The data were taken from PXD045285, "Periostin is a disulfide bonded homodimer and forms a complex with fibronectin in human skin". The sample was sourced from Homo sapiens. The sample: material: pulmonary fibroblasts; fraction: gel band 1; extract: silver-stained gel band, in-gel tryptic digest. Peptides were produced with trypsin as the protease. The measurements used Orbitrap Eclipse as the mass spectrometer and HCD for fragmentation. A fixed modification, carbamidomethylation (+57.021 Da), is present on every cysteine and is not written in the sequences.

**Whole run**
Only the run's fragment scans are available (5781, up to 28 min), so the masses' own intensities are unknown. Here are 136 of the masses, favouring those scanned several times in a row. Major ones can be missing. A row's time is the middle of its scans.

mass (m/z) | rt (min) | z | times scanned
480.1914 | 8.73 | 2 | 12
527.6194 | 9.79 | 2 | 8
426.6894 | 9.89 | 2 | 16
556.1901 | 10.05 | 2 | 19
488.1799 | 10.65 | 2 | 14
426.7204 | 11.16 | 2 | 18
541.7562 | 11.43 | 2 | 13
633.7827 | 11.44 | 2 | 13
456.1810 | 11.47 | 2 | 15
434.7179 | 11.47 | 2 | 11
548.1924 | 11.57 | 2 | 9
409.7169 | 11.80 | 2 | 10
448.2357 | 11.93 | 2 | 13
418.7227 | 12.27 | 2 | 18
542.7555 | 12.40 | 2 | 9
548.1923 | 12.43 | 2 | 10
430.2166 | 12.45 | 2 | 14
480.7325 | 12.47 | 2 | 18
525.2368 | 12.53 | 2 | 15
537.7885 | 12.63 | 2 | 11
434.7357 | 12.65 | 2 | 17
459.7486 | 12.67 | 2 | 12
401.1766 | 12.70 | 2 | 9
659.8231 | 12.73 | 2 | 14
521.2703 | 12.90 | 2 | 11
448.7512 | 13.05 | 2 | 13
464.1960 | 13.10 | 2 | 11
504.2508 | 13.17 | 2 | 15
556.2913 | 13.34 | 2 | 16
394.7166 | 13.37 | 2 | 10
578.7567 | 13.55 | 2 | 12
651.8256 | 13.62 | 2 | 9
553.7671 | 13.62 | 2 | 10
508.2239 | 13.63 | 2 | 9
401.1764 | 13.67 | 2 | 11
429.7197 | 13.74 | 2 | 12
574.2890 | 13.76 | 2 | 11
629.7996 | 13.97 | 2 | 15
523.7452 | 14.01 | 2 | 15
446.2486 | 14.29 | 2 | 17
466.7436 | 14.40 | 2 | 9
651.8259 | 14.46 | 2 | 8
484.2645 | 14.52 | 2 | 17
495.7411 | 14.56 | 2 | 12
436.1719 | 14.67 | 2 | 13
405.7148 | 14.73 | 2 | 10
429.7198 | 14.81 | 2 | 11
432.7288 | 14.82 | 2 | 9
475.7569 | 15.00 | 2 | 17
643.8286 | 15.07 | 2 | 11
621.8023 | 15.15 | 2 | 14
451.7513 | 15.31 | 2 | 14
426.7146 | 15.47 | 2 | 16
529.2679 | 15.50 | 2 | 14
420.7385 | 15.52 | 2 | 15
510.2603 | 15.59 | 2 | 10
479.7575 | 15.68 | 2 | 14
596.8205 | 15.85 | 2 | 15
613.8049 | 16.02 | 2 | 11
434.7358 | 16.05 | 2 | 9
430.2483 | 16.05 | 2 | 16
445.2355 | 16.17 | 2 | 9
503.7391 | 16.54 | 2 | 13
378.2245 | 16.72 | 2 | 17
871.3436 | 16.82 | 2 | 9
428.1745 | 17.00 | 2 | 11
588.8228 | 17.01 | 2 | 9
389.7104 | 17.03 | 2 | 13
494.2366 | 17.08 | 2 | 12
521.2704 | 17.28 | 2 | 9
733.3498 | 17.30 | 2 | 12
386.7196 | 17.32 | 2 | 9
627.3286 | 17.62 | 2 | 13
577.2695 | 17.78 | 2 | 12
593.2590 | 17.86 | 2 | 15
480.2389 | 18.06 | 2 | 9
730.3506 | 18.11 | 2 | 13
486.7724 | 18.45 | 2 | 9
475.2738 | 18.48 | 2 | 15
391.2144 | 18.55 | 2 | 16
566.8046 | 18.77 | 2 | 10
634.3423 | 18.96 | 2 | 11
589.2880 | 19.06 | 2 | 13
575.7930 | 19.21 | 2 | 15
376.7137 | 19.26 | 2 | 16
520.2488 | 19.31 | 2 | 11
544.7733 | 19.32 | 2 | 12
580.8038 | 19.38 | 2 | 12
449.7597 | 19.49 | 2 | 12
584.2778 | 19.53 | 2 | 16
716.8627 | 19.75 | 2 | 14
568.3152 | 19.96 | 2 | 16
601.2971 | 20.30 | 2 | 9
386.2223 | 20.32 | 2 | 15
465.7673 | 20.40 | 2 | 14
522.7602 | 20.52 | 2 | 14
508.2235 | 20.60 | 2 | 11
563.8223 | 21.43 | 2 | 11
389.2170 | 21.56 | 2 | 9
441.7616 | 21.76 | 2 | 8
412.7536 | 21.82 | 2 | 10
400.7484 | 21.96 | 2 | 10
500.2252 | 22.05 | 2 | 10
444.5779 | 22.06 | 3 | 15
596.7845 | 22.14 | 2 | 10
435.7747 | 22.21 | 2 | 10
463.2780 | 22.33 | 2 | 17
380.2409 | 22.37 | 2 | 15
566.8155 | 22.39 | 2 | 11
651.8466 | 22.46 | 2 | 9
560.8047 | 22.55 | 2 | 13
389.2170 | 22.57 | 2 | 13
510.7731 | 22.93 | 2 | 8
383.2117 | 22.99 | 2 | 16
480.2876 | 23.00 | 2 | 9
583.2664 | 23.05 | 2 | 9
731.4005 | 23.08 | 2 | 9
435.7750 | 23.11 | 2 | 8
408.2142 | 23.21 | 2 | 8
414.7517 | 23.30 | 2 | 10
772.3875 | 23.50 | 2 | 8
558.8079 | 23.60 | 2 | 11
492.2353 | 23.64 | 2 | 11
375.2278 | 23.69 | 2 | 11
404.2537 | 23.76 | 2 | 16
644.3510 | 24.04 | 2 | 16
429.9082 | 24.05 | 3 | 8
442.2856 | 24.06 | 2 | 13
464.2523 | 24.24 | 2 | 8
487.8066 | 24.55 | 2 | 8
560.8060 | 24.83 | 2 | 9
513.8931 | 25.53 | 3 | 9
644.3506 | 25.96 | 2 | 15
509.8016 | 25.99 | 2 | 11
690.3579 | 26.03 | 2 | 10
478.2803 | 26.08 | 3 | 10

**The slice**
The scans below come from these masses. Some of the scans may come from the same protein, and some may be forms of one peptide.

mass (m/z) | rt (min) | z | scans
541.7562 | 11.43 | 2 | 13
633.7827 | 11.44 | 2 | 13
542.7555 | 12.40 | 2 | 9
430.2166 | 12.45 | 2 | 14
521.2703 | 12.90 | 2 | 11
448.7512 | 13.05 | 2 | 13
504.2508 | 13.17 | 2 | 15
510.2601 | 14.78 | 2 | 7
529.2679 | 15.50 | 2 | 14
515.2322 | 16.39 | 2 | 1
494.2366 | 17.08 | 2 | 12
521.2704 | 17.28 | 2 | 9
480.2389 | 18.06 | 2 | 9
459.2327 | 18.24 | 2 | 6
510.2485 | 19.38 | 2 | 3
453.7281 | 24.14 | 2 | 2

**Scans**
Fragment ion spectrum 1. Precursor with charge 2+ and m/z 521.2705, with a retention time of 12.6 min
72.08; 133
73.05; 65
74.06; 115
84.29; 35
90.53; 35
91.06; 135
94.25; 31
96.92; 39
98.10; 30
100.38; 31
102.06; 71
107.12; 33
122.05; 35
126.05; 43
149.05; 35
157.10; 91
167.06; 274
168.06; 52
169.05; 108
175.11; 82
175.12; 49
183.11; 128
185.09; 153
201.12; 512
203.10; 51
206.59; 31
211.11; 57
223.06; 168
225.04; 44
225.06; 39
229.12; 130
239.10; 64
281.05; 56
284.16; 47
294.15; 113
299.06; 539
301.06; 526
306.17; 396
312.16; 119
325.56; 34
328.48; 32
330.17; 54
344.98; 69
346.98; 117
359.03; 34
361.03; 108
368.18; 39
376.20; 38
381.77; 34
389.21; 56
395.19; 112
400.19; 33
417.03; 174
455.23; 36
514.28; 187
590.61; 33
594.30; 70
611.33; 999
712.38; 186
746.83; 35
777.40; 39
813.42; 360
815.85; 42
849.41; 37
Sequence: EVTTPPNQR (confidence 0.99)
Fragment ions: [(72.08, "immonium V"), (74.06, "immonium T"), (102.06, "a(1)"), (175.11, "int TT-CO"), (175.12, "y(1)"), (185.09, "int TT-H2O"), (201.12, "a(2)"), (203.10, "int TT"), (211.11, "b(2)-H2O"), (229.12, "b(2)"), (306.17, "y(5)++"), (312.16, "b(3)-H2O"), (330.17, "b(3)"), (400.19, "y(3)-NH3"), (514.28, "y(4)"), (594.30, "y(5)-NH3"), (611.33, "y(5)"), (712.38, "y(6)"), (813.42, "y(7)"), (849.41, "b(8)-H2O")]

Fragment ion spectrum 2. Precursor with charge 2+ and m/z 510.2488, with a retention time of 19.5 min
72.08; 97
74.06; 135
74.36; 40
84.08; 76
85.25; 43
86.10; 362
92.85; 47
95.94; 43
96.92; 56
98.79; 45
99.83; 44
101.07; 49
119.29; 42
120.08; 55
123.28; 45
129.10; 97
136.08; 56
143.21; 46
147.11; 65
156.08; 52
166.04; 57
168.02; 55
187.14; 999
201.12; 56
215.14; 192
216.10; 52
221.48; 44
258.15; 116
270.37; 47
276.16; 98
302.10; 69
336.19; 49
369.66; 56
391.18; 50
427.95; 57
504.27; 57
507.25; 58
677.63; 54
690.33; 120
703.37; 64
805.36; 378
Sequence: TLDGELDEK (confidence 0.99)
Fragment ions: [(74.06, "a(1)"), (84.08, "immonium K-NH3"), (86.10, "immonium L/I"), (129.10, "y(1)-H2O"), (147.11, "y(1)"), (187.14, "a(2)"), (215.14, "b(2)"), (258.15, "y(2)-H2O"), (276.16, "y(2)"), (302.10, "int DGE"), (391.18, "y(3)"), (504.27, "y(4)"), (690.33, "y(6)"), (805.36, "y(7)")]

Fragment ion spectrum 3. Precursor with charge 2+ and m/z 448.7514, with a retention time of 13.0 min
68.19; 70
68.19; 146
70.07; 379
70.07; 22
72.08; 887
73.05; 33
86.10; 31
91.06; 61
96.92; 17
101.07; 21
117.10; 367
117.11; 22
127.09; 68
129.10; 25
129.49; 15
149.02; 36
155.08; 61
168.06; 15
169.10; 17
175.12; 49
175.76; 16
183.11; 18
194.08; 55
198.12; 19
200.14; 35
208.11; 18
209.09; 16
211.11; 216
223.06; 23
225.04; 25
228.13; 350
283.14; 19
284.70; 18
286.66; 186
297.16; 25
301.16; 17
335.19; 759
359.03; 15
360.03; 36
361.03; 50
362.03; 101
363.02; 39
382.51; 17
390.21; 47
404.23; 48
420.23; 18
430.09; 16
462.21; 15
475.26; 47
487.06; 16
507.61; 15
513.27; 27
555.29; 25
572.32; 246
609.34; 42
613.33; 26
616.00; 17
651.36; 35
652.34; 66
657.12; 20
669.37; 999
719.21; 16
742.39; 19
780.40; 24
Sequence: VQPPAQTR (confidence 0.99)
Fragment ions: [(70.07, "immonium P"), (72.08, "immonium V"), (101.07, "immonium Q"), (169.10, "int PA"), (175.12, "y(1)"), (200.14, "a(2)"), (211.11, "b(2)-NH3"), (228.13, "b(2)"), (286.66, "y(5)++"), (297.16, "int PAQ"), (335.19, "y(6)++"), (390.21, "y(7)-H2O++"), (475.26, "y(4)"), (555.29, "y(5)-NH3"), (572.32, "y(5)"), (651.36, "y(6)-H2O"), (652.34, "y(6)-NH3"), (669.37, "y(6)"), (780.40, "y(7)-NH3")]

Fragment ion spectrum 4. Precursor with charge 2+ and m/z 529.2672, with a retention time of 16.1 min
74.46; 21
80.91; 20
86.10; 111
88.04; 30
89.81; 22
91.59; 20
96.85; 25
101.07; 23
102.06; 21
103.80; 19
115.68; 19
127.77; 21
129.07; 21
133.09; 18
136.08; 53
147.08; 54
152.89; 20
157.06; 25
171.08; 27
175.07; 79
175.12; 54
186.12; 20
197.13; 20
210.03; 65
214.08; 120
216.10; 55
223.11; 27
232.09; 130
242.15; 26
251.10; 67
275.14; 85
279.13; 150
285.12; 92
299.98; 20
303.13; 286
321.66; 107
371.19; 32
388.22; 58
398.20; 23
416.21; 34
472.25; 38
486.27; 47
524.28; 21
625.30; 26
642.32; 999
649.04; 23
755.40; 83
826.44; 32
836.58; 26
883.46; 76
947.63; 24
Sequence: SSGALP(ox)GPAER (confidence 0.75); else another sequence or form (confidence 0.25)
Fragment ions: [(86.10, "immonium L/I"), (101.07, "int GA-CO"), (102.06, "immonium E"), (129.07, "int GA"), (147.08, "a(2)"), (157.06, "b(2)-H2O"), (171.08, "int P(ox)G"), (175.07, "b(2)"), (175.12, "y(1)"), (214.08, "b(3)-H2O"), (216.10, "int SGA"), (232.09, "b(3)"), (242.15, "int GAL"), (275.14, "a(4)"), (285.12, "b(4)-H2O"), (303.13, "b(4)"), (321.66, "y(6)++"), (388.22, "a(5)"), (398.20, "b(5)-H2O"), (416.21, "b(5)"), (472.25, "y(4)"), (625.30, "y(6)-NH3"), (642.32, "y(6)"), (755.40, "y(7)"), (826.44, "y(8)"), (883.46, "y(9)")]

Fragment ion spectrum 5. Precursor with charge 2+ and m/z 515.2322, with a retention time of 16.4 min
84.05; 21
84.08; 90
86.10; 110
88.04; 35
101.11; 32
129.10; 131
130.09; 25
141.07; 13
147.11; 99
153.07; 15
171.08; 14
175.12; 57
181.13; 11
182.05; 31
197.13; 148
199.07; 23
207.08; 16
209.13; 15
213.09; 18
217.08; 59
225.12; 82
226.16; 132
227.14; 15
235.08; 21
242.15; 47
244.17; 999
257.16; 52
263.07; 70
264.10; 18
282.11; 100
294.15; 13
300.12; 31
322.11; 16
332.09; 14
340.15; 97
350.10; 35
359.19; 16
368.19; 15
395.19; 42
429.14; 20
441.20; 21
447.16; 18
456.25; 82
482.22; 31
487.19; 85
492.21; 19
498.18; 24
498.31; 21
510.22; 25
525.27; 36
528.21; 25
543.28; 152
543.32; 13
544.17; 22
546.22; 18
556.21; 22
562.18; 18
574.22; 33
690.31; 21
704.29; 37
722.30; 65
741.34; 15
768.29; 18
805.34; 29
Sequence: (pyro)-QLDM(ox)SPDPK (confidence 0.99)
Fragment ions: [(84.05, "a(1)"), (84.08, "immonium K-NH3"), (86.10, "immonium L/I"), (88.04, "immonium D"), (101.11, "immonium K"), (129.10, "y(1)-H2O"), (130.09, "y(1)-NH3"), (147.11, "y(1)"), (197.13, "a(2)"), (207.08, "int M(ox)S-CO"), (213.09, "int PD"), (225.12, "b(2)"), (226.16, "y(2)-H2O"), (227.14, "y(2)-NH3"), (235.08, "int M(ox)S"), (244.17, "y(2)"), (263.07, "int DM(ox)"), (282.11, "int SPD-H2O"), (300.12, "int SPD"), (332.09, "int DM(ox)S-H2O"), (340.15, "b(3)"), (350.10, "int DM(ox)S"), (359.19, "y(3)"), (447.16, "int DM(ox)SP"), (456.25, "y(4)"), (487.19, "b(4)"), (510.22, "b(5)-CH4SO"), (525.27, "y(5)-H2O"), (543.28, "y(5)"), (546.22, "a(5)"), (556.21, "b(5)-H2O"), (574.22, "b(5)"), (690.31, "y(6)"), (722.30, "b(7)-CH4SO"), (741.34, "y(7)-CH4SO"), (768.29, "b(7)-H2O"), (805.34, "y(7)")]

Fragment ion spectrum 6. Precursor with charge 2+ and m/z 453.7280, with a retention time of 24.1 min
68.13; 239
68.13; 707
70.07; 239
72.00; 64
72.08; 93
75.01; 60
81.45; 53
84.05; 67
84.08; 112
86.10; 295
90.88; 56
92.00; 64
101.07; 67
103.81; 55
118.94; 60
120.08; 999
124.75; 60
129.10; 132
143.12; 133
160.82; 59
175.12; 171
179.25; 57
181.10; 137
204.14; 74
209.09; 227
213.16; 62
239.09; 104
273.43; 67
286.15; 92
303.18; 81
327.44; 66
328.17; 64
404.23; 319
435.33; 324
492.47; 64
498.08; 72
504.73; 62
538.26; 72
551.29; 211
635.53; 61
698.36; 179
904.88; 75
Sequence: (pyro)-QPFFTQR (confidence 0.99)
Fragment ions: [(70.07, "immonium P"), (84.05, "a(1)"), (101.07, "immonium Q"), (120.08, "immonium F"), (175.12, "y(1)"), (181.10, "a(2)"), (209.09, "b(2)"), (286.15, "y(2)-NH3"), (303.18, "y(2)"), (328.17, "a(3)"), (404.23, "y(3)"), (551.29, "y(4)"), (698.36, "y(5)")]

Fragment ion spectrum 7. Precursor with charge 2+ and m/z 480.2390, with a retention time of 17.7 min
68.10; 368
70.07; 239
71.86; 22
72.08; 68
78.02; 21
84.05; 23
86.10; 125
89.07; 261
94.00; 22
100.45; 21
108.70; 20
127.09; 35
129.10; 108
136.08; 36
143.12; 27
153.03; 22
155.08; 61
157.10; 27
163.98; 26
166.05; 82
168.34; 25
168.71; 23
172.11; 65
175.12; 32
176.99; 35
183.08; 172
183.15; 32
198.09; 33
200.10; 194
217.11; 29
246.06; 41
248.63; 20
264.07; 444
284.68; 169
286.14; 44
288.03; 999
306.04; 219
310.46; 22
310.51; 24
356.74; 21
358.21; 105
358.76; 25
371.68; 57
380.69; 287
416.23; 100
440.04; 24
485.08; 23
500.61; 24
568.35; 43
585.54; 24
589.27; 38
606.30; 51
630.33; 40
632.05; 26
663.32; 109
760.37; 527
Sequence: AQPGW(kyn)GSPR (confidence 0.90)
Fragment ions: [(70.07, "immonium P"), (84.05, "immonium Q-NH3"), (172.11, "a(2)"), (175.12, "y(1)"), (183.08, "b(2)-NH3"), (200.10, "b(2)"), (371.68, "y(7)-H2O++"), (380.69, "y(7)++"), (416.23, "y(4)"), (589.27, "y(5)-NH3"), (606.30, "y(5)"), (663.32, "y(6)"), (760.37, "y(7)")]

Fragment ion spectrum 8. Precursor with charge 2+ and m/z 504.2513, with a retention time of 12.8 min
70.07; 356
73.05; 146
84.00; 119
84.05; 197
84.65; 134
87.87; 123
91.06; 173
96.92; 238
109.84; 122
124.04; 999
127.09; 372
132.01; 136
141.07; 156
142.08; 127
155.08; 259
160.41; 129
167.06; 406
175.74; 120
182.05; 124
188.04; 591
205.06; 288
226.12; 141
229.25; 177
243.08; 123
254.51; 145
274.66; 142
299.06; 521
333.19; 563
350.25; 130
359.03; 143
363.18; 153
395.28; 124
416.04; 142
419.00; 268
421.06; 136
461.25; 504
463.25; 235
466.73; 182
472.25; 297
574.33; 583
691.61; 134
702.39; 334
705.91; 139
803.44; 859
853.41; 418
Sequence: GM(ox)TQLQGTR (confidence 0.99)
Fragment ions: [(84.05, "immonium Q-NH3"), (141.07, "b(2)-CH4SO"), (205.06, "b(2)"), (333.19, "y(3)"), (461.25, "y(4)"), (466.73, "y(8)-H2O++"), (472.25, "precursor-CH4SO++"), (574.33, "y(5)"), (702.39, "y(6)"), (803.44, "y(7)")]

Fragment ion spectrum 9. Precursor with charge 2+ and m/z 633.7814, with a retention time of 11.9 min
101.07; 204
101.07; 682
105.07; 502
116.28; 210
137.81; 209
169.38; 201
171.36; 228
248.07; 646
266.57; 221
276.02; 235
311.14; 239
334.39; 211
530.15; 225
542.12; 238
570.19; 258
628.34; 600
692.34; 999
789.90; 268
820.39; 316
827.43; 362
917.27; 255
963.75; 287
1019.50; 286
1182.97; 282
Sequence: SCQAQPTTM(ox)AR (confidence 0.30); else SCQAQP(ox)TTMAR (confidence 0.10); else another sequence or form (confidence 0.60)
Positional isomers that this scan does not fully resolve.
Fragment ions for the leading candidate: [(101.07, "immonium Q"), (248.07, "b(2)"), (628.34, "y(6)-CH4SO"), (692.34, "y(6)"), (820.39, "y(7)"), (827.43, "y(8)-CH4SO"), (1019.50, "y(9)")]

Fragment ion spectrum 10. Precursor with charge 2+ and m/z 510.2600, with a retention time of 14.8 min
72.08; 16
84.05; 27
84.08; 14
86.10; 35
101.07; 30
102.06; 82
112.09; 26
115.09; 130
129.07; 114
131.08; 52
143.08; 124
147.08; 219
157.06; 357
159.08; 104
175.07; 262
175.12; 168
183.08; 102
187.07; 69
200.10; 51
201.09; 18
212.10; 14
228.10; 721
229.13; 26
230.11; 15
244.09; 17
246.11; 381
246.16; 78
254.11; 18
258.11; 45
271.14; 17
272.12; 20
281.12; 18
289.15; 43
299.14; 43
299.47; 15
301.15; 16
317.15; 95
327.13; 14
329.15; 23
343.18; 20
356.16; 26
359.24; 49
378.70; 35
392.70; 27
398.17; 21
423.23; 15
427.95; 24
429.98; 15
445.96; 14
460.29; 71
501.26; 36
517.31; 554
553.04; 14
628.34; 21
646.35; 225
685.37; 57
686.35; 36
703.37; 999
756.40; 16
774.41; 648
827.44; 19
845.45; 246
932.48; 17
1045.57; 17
Sequence: SSAAGEGTLAR (confidence 0.99)
Fragment ions: [(84.05, "immonium E-H2O"), (86.10, "immonium L/I"), (101.07, "int AG-CO"), (102.06, "immonium E"), (112.09, "immonium R-NH3"), (115.09, "int AA-CO"), (129.07, "int AG"), (131.08, "int SA-CO"), (143.08, "int AA"), (147.08, "a(2)"), (157.06, "b(2)-H2O"), (159.08, "int SA"), (175.07, "b(2)"), (175.12, "y(1)"), (187.07, "int GE"), (200.10, "int AAG"), (212.10, "int SAA-H2O"), (228.10, "b(3)-H2O"), (229.13, "y(2)-NH3"), (230.11, "int SAA"), (244.09, "int GEG"), (246.11, "b(3)"), (246.16, "y(2)"), (258.11, "int AGE"), (289.15, "a(4)"), (299.14, "b(4)-H2O"), (317.15, "b(4)"), (329.15, "int AAGE"), (343.18, "y(7)-H2O++"), (356.16, "b(5)-H2O"), (359.24, "y(3)"), (378.70, "y(8)-H2O++"), (423.23, "y(9)++"), (460.29, "y(4)"), (501.26, "precursor-H2O++"), (517.31, "y(5)"), (628.34, "y(6)-H2O"), (646.35, "y(6)"), (685.37, "y(7)-H2O"), (686.35, "y(7)-NH3"), (703.37, "y(7)"), (756.40, "y(8)-H2O"), (774.41, "y(8)"), (827.44, "y(9)-H2O"), (845.45, "y(9)"), (932.48, "y(10)")]

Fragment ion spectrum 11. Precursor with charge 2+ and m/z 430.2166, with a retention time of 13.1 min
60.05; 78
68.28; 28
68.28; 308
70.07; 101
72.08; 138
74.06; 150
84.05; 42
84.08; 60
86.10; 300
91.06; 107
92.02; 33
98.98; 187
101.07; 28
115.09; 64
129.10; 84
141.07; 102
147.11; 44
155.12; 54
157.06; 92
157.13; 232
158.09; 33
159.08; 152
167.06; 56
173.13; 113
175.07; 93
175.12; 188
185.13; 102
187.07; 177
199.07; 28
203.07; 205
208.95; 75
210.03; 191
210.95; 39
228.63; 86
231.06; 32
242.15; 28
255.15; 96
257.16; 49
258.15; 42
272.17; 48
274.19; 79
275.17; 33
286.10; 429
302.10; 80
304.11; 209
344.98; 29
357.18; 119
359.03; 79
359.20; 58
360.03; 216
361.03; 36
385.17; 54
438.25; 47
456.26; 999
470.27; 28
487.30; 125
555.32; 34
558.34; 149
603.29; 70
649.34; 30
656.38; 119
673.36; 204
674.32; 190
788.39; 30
Sequence: ADDANVVR (confidence 0.99)
Fragment ions: [(72.08, "immonium V"), (158.09, "y(1)-NH3"), (159.08, "a(2)"), (175.12, "y(1)"), (187.07, "b(2)"), (257.16, "y(2)-NH3"), (274.19, "y(2)"), (302.10, "b(3)"), (470.27, "y(4)-NH3"), (487.30, "y(4)"), (558.34, "y(5)"), (673.36, "y(6)"), (788.39, "y(7)")]
Probable co-eluting peptide: SDTVPSPR (2+, m/z 429.72): b(2) 203.07, y(2) 272.17, b(3) 304.11, y(3) 359.20, y(4) 456.26, y(5) 555.32, y(6) 656.38

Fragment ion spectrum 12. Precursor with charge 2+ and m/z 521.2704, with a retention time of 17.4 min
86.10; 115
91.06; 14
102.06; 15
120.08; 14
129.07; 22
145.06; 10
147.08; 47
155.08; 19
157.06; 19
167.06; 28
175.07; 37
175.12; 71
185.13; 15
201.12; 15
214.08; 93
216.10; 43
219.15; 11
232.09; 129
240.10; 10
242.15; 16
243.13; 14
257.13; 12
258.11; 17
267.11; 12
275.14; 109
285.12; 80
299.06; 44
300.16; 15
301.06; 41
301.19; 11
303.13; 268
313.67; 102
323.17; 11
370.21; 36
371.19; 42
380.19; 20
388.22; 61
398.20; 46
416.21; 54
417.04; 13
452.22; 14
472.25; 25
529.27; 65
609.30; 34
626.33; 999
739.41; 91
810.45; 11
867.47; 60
Sequence: SSGALPGPAER (confidence 0.99)
Fragment ions: [(86.10, "immonium L/I"), (102.06, "immonium E"), (129.07, "int GA"), (145.06, "int SG"), (147.08, "a(2)"), (155.08, "int PG"), (157.06, "b(2)-H2O"), (175.07, "b(2)"), (175.12, "y(1)"), (185.13, "int AL"), (214.08, "b(3)-H2O"), (216.10, "int SGA"), (232.09, "b(3)"), (242.15, "int GAL"), (275.14, "a(4)"), (285.12, "b(4)-H2O"), (303.13, "b(4)"), (313.67, "y(6)++"), (323.17, "int PGPA"), (370.21, "y(7)++"), (388.22, "a(5)"), (398.20, "b(5)-H2O"), (416.21, "b(5)"), (452.22, "int PGPAE"), (472.25, "y(4)"), (529.27, "y(5)"), (609.30, "y(6)-NH3"), (626.33, "y(6)"), (739.41, "y(7)"), (810.45, "y(8)"), (867.47, "y(9)")]

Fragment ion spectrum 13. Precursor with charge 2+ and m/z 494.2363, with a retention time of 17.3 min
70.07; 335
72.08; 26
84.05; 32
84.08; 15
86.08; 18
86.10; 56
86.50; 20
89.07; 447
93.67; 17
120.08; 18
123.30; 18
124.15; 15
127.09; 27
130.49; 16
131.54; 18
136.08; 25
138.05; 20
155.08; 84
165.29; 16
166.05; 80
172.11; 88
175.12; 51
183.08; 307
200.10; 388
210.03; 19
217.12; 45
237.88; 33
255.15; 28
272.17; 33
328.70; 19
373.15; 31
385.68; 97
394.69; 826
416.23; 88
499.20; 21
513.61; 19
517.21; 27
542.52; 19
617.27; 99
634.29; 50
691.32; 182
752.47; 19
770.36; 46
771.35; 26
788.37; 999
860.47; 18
Compared with scan 7, the neutral mass is about 27.99 Da heavier. Shared peaks include scan 7's b(2), y(1) and y(4). Moved by the same mass, divided by the ion's charge: scan 7's y(5) to 634.29, y(6) to 691.32, y(7) to 788.37, y(7)++ to 394.69.
Sequence: AQPGW(diox)GSPR (confidence 0.90)
Fragment ions: [(70.07, "immonium P"), (84.05, "immonium Q-NH3"), (127.09, "int PG-CO"), (155.08, "int PG"), (172.11, "a(2)"), (175.12, "y(1)"), (183.08, "b(2)-NH3"), (200.10, "b(2)"), (255.15, "y(2)-NH3"), (272.17, "y(2)"), (373.15, "int PGW(diox)"), (385.68, "y(7)-H2O++"), (394.69, "y(7)++"), (416.23, "y(4)"), (517.21, "int PGW(diox)GS"), (617.27, "y(5)-NH3"), (634.29, "y(5)"), (691.32, "y(6)"), (770.36, "y(7)-H2O"), (771.35, "y(7)-NH3"), (788.37, "y(7)")]

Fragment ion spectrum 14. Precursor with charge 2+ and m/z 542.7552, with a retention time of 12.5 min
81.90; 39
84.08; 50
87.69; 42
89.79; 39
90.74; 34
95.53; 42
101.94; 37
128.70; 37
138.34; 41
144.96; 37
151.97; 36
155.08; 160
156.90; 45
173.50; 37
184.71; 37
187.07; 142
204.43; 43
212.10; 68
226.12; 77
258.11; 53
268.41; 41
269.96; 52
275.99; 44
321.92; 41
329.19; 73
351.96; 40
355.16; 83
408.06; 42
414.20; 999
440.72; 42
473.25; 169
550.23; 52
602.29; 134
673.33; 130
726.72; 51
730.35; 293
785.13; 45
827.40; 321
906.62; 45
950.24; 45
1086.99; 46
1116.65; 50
Sequence: EGAPGAEGSPGR (confidence 0.99)
Fragment ions: [(155.08, "int PG"), (187.07, "b(2)"), (226.12, "int GAP"), (258.11, "b(3)"), (329.19, "y(3)"), (355.16, "b(4)"), (414.20, "y(9)++"), (440.72, "y(10)-H2O++"), (473.25, "y(5)"), (602.29, "y(6)"), (673.33, "y(7)"), (730.35, "y(8)"), (827.40, "y(9)")]

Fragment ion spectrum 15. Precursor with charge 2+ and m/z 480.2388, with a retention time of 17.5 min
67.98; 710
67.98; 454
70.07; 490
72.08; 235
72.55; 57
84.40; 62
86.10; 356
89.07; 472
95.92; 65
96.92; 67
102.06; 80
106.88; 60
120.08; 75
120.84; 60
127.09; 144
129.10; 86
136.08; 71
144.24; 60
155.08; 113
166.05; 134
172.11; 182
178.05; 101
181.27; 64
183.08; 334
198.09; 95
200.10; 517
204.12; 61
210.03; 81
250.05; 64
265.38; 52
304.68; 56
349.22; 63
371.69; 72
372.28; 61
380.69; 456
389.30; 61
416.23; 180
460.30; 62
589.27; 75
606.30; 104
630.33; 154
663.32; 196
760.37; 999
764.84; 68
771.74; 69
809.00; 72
Same precursor as scan 7 and at about the same time. Shared peaks include that scan's b(2), y(4), y(5), y(6), y(7) and y(7)++.
Sequence: AQPGW(kyn)GSPR (confidence 0.90)
Fragment ions: [(70.07, "immonium P"), (127.09, "int PG-CO"), (155.08, "int PG"), (172.11, "a(2)"), (183.08, "b(2)-NH3"), (200.10, "b(2)"), (371.69, "y(7)-H2O++"), (380.69, "y(7)++"), (416.23, "y(4)"), (589.27, "y(5)-NH3"), (606.30, "y(5)"), (663.32, "y(6)"), (760.37, "y(7)")]

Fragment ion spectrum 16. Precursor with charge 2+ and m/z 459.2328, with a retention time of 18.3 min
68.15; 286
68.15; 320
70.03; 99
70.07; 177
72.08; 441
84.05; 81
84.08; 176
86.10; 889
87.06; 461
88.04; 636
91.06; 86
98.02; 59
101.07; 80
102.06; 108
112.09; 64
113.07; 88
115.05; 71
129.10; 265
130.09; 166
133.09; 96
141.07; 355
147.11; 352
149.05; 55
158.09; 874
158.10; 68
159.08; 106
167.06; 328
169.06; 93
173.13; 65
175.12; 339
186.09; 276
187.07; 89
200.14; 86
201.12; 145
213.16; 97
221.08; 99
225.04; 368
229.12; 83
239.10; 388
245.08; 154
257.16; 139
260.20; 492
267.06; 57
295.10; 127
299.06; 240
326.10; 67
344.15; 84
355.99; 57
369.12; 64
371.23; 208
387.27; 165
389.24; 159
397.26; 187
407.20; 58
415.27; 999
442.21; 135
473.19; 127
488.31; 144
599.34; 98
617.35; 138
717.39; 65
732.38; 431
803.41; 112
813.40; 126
Sequence: NADEVELK (confidence 0.99)
Fragment ions: [(72.08, "immonium V"), (84.05, "immonium E-H2O"), (84.08, "immonium K-NH3"), (86.10, "immonium L/I"), (87.06, "a(1)"), (88.04, "immonium D"), (102.06, "immonium E"), (129.10, "y(1)-H2O"), (130.09, "y(1)-NH3"), (147.11, "y(1)"), (158.09, "a(2)"), (169.06, "b(2)-NH3"), (186.09, "b(2)"), (260.20, "y(2)"), (344.15, "int DEV"), (371.23, "y(3)-H2O"), (389.24, "y(3)"), (473.19, "int DEVE"), (488.31, "y(4)"), (599.34, "y(5)-H2O"), (617.35, "y(5)"), (732.38, "y(6)"), (803.41, "y(7)")]

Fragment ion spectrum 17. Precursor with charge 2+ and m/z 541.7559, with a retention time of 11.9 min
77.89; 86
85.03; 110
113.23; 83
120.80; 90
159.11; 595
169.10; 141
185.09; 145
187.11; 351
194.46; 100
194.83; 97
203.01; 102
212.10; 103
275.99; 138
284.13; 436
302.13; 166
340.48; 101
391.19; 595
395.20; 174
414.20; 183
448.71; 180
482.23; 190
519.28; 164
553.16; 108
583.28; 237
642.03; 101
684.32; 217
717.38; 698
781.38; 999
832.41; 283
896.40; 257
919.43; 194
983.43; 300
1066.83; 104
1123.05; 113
Sequence: VSDPTTSTM(ox)K (confidence 0.99)
Fragment ions: [(159.11, "a(2)"), (169.10, "b(2)-H2O"), (187.11, "b(2)"), (284.13, "b(3)-H2O"), (302.13, "b(3)"), (391.19, "y(7)++"), (395.20, "y(3)"), (448.71, "y(8)++"), (482.23, "y(4)"), (519.28, "y(5)-CH4SO"), (583.28, "y(5)"), (684.32, "y(6)"), (717.38, "y(7)-CH4SO"), (781.38, "y(7)"), (832.41, "y(8)-CH4SO"), (896.40, "y(8)"), (919.43, "y(9)-CH4SO"), (983.43, "y(9)")]

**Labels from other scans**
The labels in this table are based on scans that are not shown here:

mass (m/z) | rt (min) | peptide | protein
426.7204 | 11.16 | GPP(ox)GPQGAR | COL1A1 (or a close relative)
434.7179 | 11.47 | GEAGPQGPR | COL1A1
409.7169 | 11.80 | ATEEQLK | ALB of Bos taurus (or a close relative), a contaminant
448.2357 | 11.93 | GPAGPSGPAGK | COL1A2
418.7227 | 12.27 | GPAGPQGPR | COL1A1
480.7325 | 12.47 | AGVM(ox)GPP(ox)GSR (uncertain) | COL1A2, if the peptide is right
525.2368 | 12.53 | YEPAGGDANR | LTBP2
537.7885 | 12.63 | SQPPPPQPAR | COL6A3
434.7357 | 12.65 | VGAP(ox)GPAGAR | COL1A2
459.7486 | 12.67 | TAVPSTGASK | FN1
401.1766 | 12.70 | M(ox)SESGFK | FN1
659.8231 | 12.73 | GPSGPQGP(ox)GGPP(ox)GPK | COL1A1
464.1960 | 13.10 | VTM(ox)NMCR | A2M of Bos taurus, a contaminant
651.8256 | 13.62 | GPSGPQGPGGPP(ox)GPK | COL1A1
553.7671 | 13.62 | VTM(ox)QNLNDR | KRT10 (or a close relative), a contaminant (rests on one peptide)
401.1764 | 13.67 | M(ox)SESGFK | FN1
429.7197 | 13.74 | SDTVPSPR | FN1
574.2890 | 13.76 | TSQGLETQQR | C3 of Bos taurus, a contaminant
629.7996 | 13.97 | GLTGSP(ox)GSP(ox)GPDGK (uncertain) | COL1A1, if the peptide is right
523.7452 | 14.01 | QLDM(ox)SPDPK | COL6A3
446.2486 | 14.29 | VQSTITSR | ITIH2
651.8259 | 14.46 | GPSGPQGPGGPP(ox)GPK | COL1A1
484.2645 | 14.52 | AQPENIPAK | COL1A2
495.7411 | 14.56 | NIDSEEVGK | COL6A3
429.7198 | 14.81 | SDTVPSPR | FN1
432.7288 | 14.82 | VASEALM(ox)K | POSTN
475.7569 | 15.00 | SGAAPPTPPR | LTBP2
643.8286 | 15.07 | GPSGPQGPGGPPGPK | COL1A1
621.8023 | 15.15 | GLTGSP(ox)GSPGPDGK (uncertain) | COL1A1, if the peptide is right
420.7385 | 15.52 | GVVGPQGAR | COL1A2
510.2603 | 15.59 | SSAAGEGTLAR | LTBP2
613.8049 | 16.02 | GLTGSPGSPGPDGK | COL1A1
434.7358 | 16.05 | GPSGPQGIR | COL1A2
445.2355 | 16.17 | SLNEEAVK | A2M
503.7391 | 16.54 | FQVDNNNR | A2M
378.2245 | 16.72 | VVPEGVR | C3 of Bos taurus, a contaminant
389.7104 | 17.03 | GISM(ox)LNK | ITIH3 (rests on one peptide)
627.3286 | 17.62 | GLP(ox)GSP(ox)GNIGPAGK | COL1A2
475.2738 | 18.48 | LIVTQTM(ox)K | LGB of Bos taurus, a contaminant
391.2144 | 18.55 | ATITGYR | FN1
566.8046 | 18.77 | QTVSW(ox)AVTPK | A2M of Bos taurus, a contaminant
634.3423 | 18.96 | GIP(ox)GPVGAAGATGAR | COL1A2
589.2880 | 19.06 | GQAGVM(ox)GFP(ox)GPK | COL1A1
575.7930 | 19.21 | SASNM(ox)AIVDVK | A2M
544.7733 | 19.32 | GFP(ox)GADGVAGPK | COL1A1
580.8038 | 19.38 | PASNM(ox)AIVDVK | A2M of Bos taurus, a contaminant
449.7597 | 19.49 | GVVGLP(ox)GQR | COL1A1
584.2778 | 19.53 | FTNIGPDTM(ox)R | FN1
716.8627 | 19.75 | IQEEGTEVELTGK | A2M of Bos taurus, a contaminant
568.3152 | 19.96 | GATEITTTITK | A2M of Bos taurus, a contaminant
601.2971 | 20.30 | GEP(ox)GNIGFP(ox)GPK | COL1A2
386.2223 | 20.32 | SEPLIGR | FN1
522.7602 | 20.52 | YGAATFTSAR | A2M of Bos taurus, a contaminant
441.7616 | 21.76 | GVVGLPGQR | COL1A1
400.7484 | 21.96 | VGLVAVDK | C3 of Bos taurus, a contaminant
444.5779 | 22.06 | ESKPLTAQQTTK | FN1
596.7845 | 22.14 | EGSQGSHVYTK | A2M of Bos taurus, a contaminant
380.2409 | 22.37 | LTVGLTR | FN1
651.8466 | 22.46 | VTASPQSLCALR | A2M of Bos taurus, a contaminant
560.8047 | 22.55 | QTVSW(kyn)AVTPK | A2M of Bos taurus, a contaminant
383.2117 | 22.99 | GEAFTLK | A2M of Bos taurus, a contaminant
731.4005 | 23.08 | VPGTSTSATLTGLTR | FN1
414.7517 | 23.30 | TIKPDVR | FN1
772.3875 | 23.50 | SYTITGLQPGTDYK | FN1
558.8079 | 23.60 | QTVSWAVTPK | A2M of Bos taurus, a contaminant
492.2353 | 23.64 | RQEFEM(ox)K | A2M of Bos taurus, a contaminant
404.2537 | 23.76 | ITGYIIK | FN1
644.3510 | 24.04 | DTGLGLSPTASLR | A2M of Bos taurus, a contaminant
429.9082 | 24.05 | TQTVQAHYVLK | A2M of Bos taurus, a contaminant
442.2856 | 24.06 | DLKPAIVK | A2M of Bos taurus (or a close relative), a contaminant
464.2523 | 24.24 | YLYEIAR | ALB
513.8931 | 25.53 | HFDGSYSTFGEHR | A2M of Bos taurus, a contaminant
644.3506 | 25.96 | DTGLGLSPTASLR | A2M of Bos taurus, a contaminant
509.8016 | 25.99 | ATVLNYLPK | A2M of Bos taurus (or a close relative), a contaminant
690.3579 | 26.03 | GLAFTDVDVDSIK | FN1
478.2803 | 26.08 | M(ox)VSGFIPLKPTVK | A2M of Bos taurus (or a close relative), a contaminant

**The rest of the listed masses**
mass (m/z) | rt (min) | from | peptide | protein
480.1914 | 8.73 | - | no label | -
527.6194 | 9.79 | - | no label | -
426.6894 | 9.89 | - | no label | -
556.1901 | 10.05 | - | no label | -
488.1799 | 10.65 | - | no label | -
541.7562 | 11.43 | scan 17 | VSDPTTSTM(ox)K | COL12A1
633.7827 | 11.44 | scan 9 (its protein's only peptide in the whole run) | SCQAQPTTM(ox)AR (only a guess) | CSN3 of Bos taurus, a contaminant, if the peptide is right (rests on one peptide)
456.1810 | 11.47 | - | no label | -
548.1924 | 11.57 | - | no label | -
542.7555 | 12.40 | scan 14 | EGAPGAEGSPGR | COL1A1
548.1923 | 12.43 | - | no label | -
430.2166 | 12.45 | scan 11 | ADDANVVR | COL1A1
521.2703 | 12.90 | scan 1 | EVTTPPNQR | COL12A1
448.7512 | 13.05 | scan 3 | VQPPAQTR | LTBP2
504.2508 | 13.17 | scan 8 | GM(ox)TQLQGTR | COL6A3
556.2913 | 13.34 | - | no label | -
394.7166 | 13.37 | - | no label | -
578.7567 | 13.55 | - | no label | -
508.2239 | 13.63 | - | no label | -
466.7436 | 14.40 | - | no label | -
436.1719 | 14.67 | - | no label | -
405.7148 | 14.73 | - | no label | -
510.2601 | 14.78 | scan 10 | SSAAGEGTLAR | LTBP2
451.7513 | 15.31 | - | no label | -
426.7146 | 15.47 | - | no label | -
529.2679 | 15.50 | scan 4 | SSGALP(ox)GPAER (uncertain) | LTBP2, if the peptide is right
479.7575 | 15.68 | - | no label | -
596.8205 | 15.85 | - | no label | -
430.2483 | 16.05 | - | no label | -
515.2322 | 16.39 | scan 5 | (pyro)-QLDM(ox)SPDPK | COL6A3
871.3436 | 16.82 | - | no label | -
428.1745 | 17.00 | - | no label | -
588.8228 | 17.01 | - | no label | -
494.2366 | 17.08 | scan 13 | AQPGW(diox)GSPR | LTBP2
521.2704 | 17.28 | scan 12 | SSGALPGPAER | LTBP2
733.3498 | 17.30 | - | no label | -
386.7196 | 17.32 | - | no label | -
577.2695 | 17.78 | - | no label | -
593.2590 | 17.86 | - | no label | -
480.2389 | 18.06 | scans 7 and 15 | AQPGW(kyn)GSPR | LTBP2
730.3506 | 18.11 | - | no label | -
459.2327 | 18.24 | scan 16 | NADEVELK | COL12A1
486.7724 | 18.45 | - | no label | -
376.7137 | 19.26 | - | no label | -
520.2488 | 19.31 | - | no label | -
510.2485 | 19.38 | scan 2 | TLDGELDEK | LAMB1
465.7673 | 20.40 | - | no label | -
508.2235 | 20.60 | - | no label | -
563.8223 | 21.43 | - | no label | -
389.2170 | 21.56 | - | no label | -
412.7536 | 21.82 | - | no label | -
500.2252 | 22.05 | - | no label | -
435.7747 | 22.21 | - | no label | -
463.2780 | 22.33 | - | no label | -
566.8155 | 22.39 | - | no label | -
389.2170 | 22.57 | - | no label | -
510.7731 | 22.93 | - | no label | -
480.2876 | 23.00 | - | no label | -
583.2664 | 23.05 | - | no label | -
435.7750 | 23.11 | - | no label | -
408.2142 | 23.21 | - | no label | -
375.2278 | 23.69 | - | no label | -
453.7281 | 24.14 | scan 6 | (pyro)-QPFFTQR | LAMA4
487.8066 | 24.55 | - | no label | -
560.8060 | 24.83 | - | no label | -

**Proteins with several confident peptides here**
- Scans 1, 16 and 17: 3 peptides of Collagen alpha-1(XII) chain (COL12A1, Q99715). These scans cover residues 767-775, 822-831 and 1337-1344 of its 3063 residues.
- Scans 3, 7, 10, 12, 13 and 15: 4 peptides of Latent-transforming growth factor beta-binding protein 2 (LTBP2, Q14767). These scans cover residues 88-96, 115-122, 249-259 and 760-770 of its 1821 residues. Scan 4 may belong here too.
- Scans 5 and 8: 2 peptides of Collagen alpha-3(VI) chain (COL6A3, P12111). These scans cover residues 2648-2656 and 2705-2713 of its 3177 residues.
- Scans 11 and 14: 2 peptides of Collagen alpha-1(I) chain (COL1A1, P02452). These scans cover residues 1015-1026 and 1218-1225 of its 1464 residues.